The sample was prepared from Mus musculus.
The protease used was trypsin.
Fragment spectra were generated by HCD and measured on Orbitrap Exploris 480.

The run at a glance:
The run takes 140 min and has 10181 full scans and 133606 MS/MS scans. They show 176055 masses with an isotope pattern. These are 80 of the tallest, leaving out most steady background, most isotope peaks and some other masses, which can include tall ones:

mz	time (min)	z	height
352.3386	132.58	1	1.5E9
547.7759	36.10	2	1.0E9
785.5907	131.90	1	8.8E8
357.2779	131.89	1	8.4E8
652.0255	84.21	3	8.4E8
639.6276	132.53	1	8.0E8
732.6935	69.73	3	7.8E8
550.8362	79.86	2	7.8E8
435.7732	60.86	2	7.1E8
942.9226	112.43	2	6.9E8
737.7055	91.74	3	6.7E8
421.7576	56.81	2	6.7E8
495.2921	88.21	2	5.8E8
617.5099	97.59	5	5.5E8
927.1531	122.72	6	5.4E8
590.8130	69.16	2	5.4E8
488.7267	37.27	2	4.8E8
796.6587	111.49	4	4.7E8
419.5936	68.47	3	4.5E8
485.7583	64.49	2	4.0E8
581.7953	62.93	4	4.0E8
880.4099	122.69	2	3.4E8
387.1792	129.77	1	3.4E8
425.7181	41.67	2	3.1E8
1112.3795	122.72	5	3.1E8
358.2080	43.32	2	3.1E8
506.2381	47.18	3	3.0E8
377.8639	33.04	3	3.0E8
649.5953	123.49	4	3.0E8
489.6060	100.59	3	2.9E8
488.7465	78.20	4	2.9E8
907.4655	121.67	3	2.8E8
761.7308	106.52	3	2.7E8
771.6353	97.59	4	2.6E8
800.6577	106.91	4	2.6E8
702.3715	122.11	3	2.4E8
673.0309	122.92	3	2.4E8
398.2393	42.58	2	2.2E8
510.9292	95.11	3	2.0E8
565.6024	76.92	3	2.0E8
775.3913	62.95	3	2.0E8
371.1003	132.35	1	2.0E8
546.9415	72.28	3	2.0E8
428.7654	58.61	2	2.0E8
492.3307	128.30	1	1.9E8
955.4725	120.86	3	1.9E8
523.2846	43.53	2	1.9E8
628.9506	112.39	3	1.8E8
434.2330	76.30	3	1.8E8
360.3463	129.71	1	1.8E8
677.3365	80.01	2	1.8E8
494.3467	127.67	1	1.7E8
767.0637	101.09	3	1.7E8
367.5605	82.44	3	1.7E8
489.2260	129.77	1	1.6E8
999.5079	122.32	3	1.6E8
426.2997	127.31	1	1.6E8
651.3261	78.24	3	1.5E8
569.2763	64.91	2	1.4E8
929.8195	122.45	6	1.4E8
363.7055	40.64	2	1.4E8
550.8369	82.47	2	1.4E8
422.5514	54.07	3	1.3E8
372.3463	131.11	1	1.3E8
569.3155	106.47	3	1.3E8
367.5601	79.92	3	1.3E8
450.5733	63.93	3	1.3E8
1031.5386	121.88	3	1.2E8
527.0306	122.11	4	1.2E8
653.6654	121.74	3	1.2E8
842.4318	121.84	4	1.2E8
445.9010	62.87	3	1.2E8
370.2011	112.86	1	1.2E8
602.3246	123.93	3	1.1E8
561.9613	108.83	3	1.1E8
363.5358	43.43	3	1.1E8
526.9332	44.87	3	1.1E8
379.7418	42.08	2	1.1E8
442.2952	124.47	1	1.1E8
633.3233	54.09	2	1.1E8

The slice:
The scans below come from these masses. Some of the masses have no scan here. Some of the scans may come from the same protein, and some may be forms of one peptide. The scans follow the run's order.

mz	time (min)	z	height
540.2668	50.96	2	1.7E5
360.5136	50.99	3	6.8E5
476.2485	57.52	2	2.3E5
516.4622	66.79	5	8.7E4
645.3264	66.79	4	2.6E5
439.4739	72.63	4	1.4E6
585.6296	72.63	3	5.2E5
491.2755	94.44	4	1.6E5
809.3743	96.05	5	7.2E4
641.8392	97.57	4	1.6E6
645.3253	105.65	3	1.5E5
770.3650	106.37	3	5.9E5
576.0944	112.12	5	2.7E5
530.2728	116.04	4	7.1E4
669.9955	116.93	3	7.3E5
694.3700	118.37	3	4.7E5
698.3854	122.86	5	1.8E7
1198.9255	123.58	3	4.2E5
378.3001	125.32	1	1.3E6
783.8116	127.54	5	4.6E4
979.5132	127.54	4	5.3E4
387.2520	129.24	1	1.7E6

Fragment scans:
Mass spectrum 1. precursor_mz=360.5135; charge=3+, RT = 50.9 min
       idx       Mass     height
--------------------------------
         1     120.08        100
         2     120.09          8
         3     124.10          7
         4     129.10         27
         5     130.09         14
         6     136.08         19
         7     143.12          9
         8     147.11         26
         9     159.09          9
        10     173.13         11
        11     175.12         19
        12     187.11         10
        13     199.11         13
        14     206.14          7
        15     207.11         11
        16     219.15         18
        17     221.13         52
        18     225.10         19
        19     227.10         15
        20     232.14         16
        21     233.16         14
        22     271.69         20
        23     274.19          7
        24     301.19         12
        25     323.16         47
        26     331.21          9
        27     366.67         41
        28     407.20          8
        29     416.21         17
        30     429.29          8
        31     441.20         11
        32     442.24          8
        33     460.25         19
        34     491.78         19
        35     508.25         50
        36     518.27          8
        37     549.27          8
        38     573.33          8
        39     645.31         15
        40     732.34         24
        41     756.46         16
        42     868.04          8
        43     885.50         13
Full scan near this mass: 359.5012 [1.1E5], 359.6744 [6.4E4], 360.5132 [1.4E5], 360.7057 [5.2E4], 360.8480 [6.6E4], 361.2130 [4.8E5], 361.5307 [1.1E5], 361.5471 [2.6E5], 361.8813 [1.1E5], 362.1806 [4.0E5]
Assignments: y1 +R at 175.12, y2 +G at 232.14, y4 +FE at 508.25, y5 +H at 645.31, y5^2 at 323.16, y6 +S at 732.34, y6^2 at 366.67, y7^2 +V at 416.21, y7-H2O^2 at 407.20, a2 at 221.13, VS internal at 187.11, SH internal at 225.10, imm(F) at 120.08
Best hit: TFVSHFEGR
Estimated probability: 99%

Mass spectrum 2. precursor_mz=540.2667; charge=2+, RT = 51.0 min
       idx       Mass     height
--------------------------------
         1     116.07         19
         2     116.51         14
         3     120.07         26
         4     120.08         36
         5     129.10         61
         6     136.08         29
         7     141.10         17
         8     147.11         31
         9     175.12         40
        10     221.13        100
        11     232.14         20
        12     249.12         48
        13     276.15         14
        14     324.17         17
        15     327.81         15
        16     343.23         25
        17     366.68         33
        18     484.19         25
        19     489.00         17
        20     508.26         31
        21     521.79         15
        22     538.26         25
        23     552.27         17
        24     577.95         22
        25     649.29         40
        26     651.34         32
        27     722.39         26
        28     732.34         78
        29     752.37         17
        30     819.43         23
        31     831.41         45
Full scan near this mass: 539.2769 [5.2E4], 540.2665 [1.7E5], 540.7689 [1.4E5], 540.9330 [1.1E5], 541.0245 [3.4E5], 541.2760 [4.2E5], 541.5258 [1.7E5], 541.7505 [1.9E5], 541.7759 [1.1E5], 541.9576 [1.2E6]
The same neutral mass as scan 1, at another charge and at about the same time. Recurring here: scan 1's y1, y2, y4, y6 and y6^2.
Assignments: y1 +R at 175.12, y2 +G at 232.14, y4 +FE at 508.26, y6 +SH at 732.34, y6^2 at 366.68, y7 +V at 831.41, b2 +TF at 249.12, a2 at 221.13, VSH internal at 324.17, imm(F) at 120.08
Best hit: TFVSHFEGR
Estimated probability: 99%

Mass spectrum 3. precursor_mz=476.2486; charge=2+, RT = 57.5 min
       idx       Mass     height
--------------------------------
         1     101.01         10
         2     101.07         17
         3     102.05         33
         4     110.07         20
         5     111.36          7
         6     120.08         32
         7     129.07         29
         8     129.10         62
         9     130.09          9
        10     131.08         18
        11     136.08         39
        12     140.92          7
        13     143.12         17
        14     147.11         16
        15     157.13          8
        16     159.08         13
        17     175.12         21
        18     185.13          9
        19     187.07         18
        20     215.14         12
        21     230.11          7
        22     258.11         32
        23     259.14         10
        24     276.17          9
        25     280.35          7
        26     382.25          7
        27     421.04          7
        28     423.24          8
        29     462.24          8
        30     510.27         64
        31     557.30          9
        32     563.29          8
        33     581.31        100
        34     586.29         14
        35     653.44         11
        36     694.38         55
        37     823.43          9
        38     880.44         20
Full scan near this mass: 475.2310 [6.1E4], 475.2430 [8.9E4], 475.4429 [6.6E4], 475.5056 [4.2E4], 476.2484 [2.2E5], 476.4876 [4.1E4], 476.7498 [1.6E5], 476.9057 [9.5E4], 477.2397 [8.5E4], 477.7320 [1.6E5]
Assignments: y1 +R at 175.12, y2 +T at 276.17, y3 +F at 423.24, y4 +S at 510.27, y5 +A at 581.31, y6 +L at 694.38, y7 +E at 823.43, y8 +G at 880.44, b2 +AG at 129.07, b3 +E at 258.11, y2-NH3 at 259.14, y5-H2O at 563.29, a2 at 101.07, a3 at 230.11, AS-CO internal at 131.08, LA-CO internal at 157.13, AS internal at 159.08, LA internal at 185.13, GE internal at 187.07, imm(E) at 102.05, imm(F) at 120.08
Best hit: AGELASFTR
Estimated probability: 99%

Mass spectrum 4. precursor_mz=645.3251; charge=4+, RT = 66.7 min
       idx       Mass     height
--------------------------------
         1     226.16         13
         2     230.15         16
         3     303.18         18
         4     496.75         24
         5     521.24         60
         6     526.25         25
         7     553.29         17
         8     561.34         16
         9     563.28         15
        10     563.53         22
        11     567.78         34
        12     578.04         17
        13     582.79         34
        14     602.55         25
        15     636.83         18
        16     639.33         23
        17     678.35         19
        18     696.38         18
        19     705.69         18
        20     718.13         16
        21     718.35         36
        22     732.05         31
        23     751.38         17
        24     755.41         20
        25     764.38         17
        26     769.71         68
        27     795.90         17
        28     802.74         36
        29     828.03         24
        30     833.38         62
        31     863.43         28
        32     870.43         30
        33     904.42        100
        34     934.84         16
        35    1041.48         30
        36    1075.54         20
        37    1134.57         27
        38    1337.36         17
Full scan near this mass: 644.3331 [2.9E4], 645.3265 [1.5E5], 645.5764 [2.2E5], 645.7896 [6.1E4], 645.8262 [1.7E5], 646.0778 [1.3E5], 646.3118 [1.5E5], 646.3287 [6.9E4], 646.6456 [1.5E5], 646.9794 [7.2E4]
Assignments: y2 +QR at 303.18, y6 at 718.35, y7 +D at 833.38, y8 +A at 904.42, y9 +H at 1041.48, y9^2 at 521.24, y20^3 at 769.71, y21^3 +V at 802.74, b10^2 at 526.25, b11^2 +L at 582.79, b12^2 +I at 639.33
Best hit: TAVGHDREGQLILFHADGQTEQR
Estimated probability: 90%

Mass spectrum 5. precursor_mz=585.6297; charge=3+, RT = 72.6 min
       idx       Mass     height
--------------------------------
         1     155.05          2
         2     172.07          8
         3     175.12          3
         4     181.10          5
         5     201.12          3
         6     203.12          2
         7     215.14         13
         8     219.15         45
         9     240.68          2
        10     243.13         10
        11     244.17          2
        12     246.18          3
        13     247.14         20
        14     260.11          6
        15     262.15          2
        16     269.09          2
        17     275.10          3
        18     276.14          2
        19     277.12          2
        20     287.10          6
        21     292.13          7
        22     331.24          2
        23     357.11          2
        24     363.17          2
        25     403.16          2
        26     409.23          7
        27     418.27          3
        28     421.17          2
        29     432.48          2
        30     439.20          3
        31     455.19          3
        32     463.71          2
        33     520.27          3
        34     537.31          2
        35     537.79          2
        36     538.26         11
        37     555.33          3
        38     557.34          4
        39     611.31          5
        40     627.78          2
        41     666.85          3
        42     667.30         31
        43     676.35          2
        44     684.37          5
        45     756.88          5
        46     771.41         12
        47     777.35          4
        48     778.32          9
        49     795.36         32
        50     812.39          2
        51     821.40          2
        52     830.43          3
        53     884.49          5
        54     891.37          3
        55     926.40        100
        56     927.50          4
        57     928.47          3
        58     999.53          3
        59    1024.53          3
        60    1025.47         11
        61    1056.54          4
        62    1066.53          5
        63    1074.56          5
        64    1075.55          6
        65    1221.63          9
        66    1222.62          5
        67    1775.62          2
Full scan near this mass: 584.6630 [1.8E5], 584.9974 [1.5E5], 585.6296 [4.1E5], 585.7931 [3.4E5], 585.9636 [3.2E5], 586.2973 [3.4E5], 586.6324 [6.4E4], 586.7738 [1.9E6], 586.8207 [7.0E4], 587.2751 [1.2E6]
Assignments: y3 +AIK at 331.24, y4 +S at 418.27, y5 +H at 555.33, y8 +EDK at 927.50, y9 +F at 1074.56, y9^2 at 537.79, y10 +F at 1221.63, y10^2 at 611.31, y12^2 +YQ at 756.88, y13^2 +E at 821.40, b2 +IE at 243.13, y4-NH3^2 at 201.12, a2 at 215.14
Best hit: IEYQFFEDKHSAIK
Estimated probability: 99%
Likely also present: NGDLSFQYVK [z=2] - b2 at 172.07, y2 at 246.18, b3 at 287.10, y4 at 537.31, y5 at 684.37, y6 at 771.41, y7 at 884.49, y9 at 1056.54

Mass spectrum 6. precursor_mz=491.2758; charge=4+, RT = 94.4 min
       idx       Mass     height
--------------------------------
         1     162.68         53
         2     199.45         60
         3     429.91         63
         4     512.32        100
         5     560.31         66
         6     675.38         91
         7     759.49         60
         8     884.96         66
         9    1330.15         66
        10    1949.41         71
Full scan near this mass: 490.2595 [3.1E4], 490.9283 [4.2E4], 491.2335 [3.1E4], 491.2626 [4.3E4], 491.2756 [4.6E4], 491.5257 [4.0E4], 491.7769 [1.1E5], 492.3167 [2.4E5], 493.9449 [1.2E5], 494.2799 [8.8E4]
Assignments: y9^2 at 560.31, y11^3 +PA at 429.91, b4 at 512.32, b5 +Y at 675.38
Best hit: LRELYPALEGQLKEFR
Estimated probability: 60%
Runners-up: something unlisted (prob. 40%)

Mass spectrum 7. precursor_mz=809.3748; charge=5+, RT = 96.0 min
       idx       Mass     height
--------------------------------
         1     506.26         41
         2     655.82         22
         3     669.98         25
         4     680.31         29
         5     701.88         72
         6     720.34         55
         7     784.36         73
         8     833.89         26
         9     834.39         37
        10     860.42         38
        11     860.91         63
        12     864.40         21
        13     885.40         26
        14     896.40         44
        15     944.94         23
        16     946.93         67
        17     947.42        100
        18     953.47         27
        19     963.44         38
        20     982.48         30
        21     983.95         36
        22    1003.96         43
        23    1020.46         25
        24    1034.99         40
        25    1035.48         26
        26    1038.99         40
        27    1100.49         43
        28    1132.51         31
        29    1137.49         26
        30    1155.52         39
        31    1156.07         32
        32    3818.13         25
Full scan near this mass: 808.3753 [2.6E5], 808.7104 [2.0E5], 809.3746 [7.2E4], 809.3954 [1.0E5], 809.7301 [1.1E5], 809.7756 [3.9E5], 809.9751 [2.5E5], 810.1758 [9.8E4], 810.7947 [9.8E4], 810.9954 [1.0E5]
Assignments: y4 at 506.26, y15^2 at 896.40, y16^2 +T at 946.93, y18^2 +AL at 1038.99, b8 at 963.44, b9 +H at 1100.49, b11^2 +PL at 655.82, b13^2 +QE at 784.36, b14^2 +V at 833.89, b17^2 +NGE at 983.95, b14^2 13C at 834.39
Best hit: HLDGDYVYHPLQEVNGEALTAEKEHMEETSNPFKD
Estimated probability: 90%

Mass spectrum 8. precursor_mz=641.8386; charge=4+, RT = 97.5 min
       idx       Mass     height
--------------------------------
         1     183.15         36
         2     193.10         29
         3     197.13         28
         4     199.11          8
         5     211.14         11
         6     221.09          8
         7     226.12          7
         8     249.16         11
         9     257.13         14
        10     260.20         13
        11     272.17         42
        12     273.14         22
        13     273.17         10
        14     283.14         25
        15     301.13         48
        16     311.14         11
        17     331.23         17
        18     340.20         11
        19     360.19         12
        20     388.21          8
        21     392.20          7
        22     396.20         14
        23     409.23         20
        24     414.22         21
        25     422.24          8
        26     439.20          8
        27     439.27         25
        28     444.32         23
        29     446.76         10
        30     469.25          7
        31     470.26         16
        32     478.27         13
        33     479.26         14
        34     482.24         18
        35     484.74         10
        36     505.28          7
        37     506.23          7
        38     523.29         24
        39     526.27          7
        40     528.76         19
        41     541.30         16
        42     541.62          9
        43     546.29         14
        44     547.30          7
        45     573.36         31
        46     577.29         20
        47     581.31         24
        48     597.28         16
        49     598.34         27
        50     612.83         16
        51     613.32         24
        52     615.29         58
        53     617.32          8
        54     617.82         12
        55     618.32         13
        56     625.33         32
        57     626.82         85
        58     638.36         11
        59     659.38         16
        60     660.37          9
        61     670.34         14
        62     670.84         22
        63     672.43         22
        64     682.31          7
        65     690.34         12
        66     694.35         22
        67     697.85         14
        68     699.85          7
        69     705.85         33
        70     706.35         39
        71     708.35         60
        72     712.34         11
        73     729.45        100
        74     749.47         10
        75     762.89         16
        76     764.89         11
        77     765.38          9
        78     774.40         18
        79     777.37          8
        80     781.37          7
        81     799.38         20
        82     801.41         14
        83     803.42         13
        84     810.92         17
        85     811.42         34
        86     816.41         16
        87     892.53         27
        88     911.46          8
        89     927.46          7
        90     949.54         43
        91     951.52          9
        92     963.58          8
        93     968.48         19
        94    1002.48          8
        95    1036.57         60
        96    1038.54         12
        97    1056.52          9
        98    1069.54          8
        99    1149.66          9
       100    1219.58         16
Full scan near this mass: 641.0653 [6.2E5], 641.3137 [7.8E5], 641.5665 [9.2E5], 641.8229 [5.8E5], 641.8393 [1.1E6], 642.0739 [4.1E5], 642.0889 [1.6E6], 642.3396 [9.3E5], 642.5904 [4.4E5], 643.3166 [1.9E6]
Assignments: y2 +IK at 260.20, y3 +A at 331.23, y4 +L at 444.32, y5 +E at 573.36, y6 +V at 672.43, y7 +G at 729.45, y8 +Y at 892.53, y8^2 at 446.76, y9 +G at 949.54, y10 +S at 1036.57, y11 +L at 1149.66, b2 +HY at 301.13, b3 +I at 414.22, b5 +SN at 615.29, b6 +P at 712.34, b7 +S at 799.38, b8 +K at 927.46, b9 +E at 1056.52, b9^2 at 528.76, b10^2 +P at 577.29, b11^2 +V at 626.82, b12^2 +Y at 708.35, b13^2 +L at 764.89, y15-NH3^2 at 810.92, b3-H2O at 396.20, b5-H2O at 597.28, b7-H2O at 781.37, b11-H2O^2 at 617.82, b12-NH3^2 at 699.85, a2 at 273.14, GY-CO internal at 193.10, PV internal at 197.13, GY internal at 221.09, PVY internal at 360.19, b11-H2O^2 13C at 618.32
Best hit: HYISNPSKEPVYLSGYGVELAIK
Estimated probability: 99%

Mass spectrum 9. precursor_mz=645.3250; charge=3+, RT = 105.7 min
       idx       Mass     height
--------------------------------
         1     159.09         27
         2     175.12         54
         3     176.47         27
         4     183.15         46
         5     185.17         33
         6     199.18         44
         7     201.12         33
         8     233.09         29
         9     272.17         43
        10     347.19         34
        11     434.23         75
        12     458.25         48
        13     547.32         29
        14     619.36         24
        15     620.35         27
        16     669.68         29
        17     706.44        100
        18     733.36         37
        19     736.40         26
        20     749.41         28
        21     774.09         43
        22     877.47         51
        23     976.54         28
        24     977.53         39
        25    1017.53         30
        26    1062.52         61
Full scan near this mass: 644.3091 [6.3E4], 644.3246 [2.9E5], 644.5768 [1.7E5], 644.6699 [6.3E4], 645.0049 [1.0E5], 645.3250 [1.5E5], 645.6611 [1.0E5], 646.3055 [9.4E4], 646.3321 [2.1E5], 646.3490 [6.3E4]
Assignments: y1 +R at 175.12, y2 +P at 272.17, y3 +W at 458.25, y5 +YK at 749.41, y6 +Q at 877.47, y7 +V at 976.54, imm(W) at 159.09
Best hit: YNFQYELVQYKWPR
Estimated probability: 90%

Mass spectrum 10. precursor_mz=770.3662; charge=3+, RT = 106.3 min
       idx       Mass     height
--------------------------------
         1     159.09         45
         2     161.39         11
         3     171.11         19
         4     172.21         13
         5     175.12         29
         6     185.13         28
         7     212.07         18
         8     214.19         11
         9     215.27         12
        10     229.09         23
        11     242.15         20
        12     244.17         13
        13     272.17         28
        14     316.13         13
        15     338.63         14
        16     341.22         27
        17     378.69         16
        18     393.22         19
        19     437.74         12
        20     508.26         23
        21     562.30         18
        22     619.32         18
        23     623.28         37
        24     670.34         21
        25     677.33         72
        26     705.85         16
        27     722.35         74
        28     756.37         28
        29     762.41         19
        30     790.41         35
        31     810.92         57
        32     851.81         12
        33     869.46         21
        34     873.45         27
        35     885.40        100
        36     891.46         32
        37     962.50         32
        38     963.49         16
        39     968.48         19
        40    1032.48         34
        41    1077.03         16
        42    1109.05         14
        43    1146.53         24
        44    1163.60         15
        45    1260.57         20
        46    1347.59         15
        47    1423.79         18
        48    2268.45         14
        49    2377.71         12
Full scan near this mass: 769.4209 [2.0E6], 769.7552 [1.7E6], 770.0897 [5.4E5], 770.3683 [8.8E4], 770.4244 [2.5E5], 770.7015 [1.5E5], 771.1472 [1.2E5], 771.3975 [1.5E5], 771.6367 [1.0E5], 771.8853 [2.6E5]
Assignments: y1 +R at 175.12, y3 +FA at 393.22, y4 +D at 508.26, y5 +D at 623.28, y6 +V at 722.35, y7 +Y at 885.40, y8 +F at 1032.48, y9 +N at 1146.53, y10 +N at 1260.57, y11 +S at 1347.59, b4 at 562.30, b5 +D at 677.33, b6 +L at 790.41, b7 +T at 891.46, b8 +A at 962.50, b7-H2O at 873.45, NN internal at 229.09, SNN internal at 316.13
Best hit: REYLDLTASNNFYVDDFAR
Estimated probability: 99%

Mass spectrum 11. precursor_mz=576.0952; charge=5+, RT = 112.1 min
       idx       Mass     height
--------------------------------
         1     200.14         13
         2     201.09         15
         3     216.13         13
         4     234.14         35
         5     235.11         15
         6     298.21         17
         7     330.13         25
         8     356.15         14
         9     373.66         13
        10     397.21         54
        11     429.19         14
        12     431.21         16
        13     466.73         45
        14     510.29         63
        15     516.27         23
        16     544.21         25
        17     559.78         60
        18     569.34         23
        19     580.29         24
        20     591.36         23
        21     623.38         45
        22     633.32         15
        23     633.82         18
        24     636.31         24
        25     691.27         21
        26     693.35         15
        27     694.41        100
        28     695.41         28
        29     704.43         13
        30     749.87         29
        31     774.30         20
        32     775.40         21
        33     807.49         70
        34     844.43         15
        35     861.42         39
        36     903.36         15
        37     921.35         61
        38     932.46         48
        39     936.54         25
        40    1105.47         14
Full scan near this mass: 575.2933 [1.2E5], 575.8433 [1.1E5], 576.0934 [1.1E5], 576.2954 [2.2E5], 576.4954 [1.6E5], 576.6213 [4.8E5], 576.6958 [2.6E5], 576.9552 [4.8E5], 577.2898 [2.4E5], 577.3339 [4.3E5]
Assignments: y7 at 861.42, y7^2 at 431.21, y8 +A at 932.46, y8^2 at 466.73, y9^2 +V at 516.27, y10^2 +S at 559.78, y11^2 +F at 633.32, b2 +AE at 201.09, b3 +E at 330.13, b11^2 at 636.31, b13^2 +IN at 749.87
Best hit: AEEVKQDKDDIINIFSVASGHLYER
Estimated probability: 90%
Likely also present: AHM(+15.99)GMFTELAILYSK [z=3] - y2 at 234.14, y3 at 397.21, y4 at 510.29, b5 at 544.21, y5 at 623.38, b6 at 691.27, y6 at 694.41, y7 at 807.49, y8 at 936.54, b10 at 1105.47

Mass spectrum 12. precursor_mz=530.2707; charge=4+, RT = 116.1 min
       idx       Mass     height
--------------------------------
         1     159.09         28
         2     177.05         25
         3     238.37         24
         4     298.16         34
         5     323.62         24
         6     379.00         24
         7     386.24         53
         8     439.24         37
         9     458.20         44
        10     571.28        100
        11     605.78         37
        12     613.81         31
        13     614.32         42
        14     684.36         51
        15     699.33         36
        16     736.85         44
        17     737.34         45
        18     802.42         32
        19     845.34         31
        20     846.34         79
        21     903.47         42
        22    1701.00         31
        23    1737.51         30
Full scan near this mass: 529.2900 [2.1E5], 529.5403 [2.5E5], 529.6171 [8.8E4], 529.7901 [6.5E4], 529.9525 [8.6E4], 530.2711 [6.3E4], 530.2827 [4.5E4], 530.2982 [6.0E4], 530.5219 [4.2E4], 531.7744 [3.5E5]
Assignments: y4 at 386.24, b8^2 at 439.24, b10^2 +WY at 613.81, b12^2 +MD at 736.85, imm(W) at 159.09, b12^2 13C at 737.34
Best hit: YVHGIAVHWYMDFLAPAK
Estimated probability: 60%
Runners-up: something unlisted (prob. 40%)

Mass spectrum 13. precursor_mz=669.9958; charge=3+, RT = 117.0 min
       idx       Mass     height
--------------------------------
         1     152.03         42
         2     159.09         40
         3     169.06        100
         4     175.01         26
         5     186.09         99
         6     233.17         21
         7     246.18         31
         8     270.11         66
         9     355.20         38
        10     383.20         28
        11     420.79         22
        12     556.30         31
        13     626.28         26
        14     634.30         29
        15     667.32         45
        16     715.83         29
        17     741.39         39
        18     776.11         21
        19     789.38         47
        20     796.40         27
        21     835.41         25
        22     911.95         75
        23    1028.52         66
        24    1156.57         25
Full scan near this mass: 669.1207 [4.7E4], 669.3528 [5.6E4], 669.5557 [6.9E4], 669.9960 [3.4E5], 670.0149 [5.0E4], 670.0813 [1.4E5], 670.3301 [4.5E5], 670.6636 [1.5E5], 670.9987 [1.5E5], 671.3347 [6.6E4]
Assignments: y2 +VK at 246.18, y4 +YF at 556.30, y6 +AN at 741.39, y8 +TW at 1028.52, y9 +Q at 1156.57, y15^2 at 911.95, b2 +GQ at 186.09, b11^2 at 634.30, b2-NH3 at 169.06, PGD internal at 270.11, PGDIFH internal at 667.32, imm(W) at 159.09
Best hit: GQPGDIFHQTWANYFVK
Estimated probability: 90%

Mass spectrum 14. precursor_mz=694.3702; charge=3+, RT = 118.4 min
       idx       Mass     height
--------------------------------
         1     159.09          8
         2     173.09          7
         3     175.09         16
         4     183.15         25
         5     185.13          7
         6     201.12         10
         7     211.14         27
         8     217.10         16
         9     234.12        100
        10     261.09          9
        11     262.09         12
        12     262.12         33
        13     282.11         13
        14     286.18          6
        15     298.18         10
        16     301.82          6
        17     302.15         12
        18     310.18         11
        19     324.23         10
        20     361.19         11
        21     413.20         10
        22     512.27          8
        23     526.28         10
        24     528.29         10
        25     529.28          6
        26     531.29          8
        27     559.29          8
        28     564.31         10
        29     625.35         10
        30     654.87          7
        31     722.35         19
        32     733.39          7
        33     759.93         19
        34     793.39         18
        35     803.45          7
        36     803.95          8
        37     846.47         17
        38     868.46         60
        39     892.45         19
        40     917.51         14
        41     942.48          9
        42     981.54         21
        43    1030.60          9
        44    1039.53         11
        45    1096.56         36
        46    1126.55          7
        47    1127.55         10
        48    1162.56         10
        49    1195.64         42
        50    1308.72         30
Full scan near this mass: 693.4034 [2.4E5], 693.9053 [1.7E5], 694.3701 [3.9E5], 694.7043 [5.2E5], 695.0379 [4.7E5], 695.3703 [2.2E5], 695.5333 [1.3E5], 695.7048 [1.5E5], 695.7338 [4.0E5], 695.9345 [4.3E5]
Assignments: y2 +YK at 310.18, y7 at 868.46, y8 +I at 981.54, y9 +D at 1096.56, y10 +V at 1195.64, y11 +I at 1308.72, y11^2 at 654.87, y13^2 +PI at 759.93, y14^2 +S at 803.45, b2 +NF at 262.12, b3 +V at 361.19, a2 at 234.12, PI-CO internal at 183.15, PI internal at 211.14, SPI internal at 298.18, PII internal at 324.23, PKDAF internal at 559.29, PKDAFY internal at 722.35, y14^2 13C at 803.95
Best hit: NFVDSPIIVDIPKDAFYK
Estimated probability: 99%

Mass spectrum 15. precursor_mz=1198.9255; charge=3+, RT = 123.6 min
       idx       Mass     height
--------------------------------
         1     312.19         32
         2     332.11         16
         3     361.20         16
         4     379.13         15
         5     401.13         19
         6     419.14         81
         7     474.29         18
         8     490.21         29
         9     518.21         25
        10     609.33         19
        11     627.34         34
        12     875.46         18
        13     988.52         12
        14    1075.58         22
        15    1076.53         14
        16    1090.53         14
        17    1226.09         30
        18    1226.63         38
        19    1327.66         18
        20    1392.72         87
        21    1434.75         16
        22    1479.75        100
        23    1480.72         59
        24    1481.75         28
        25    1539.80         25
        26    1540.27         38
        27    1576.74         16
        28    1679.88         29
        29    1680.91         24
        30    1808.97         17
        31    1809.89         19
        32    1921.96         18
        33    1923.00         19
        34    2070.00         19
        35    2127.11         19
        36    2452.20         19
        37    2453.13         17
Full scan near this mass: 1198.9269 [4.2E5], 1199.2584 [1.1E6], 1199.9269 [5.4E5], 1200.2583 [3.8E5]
Assignments: y2 +WR at 361.20, y3 +L at 474.29, y6 +HTY at 875.46, y8 +SI at 1075.58, y11 +PGY at 1392.72, y12 +S at 1479.75, y14 +TV at 1679.88, b4 at 419.14, b5 +V at 518.21, a5 at 490.21, SED internal at 332.11, PLTISD internal at 627.34
Best hit: SSEDVPLTISDPDLGFLETVSPGYSIHTYLWR
Estimated probability: 90%

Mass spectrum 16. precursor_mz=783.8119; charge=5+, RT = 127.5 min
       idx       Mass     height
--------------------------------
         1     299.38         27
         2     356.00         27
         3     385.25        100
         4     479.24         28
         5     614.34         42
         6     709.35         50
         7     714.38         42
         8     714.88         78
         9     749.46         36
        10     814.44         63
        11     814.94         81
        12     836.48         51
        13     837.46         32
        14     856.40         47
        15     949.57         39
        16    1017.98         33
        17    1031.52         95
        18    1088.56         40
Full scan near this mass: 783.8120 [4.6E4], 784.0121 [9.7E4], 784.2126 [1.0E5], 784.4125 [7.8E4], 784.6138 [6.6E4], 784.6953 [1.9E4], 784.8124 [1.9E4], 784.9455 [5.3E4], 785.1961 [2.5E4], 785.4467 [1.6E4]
Assignments: y3 +PLR at 385.25, y7 at 836.48, y8 +L at 949.57, y10^2 +MF at 614.34, y12^2 +AE at 714.38, y14^2 +SI at 814.44, b4 at 479.24, b6 +MV at 709.35, b7 +F at 856.40, b18^2 at 1031.52, y14^2 13C at 814.94
Best hit: NLHNMVFIIDPVHETTAELISIAEMFLSNHIPLR
Estimated probability: 90%

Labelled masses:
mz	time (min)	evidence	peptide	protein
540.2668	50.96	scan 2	TFVSHFEGR	Nagpa
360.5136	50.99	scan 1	TFVSHFEGR	Nagpa
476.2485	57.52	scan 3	AGELASFTR	Nagpa
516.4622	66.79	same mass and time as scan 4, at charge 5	TAVGHDREGQLILFHADGQTEQR	Nagpa
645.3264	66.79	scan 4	TAVGHDREGQLILFHADGQTEQR	Nagpa
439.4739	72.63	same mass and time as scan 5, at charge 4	IEYQFFEDKHSAIK	Uggt1
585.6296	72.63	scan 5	IEYQFFEDKHSAIK	Uggt1
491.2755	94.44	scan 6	LRELYPALEGQLKEFR (uncertain)	Uggt1, if the peptide is right
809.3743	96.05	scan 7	HLDGDYVYHPLQEVNGEALTAEKEHMEETSNPFKD	Nagpa
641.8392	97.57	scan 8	HYISNPSKEPVYLSGYGVELAIK	Uggt1
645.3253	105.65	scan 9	YNFQYELVQYKWPR	Uggt1
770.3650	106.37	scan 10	REYLDLTASNNFYVDDFAR	Uggt1
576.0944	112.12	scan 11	AEEVKQDKDDIINIFSVASGHLYER	Uggt1
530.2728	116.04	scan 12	YVHGIAVHWYMDFLAPAK (uncertain)	Gba1, if the peptide is right
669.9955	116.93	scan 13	GQPGDIFHQTWANYFVK	Gba1
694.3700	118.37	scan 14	NFVDSPIIVDIPKDAFYK	Gba1
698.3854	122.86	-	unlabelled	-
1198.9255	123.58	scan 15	SSEDVPLTISDPDLGFLETVSPGYSIHTYLWR	Gba1
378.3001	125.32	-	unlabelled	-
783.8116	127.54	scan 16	NLHNMVFIIDPVHETTAELISIAEMFLSNHIPLR	Uggt1
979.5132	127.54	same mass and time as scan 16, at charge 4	NLHNMVFIIDPVHETTAELISIAEMFLSNHIPLR	Uggt1
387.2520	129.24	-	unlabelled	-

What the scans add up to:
- Scans 1, 2, 3, 4 and 7: 4 peptides of N-acetylglucosamine-1-phosphodiester alpha-N-acetylglucosaminidase (Nagpa, Q8BJ48). These scans cover residues 81-89, 242-264, 440-448 and 483-517 of its 517 residues.
- Scans 5, 8, 9, 10, 11 and 16: 6 peptides of UDP-glucose:glycoprotein glucosyltransferase 1 (Uggt1, Q6P5E4). These scans cover residues 229-251, 495-528, 704-722, 964-977, 1245-1269 and 1310-1323 of its 1551 residues. Scan 6 may belong here too.
- Scans 13, 14 and 15: 3 peptides of Lysosomal acid glucosylceramidase (Gba1, P17439). These scans cover residues 218-234, 414-431 and 482-513 of its 515 residues. Scan 12 may belong here too.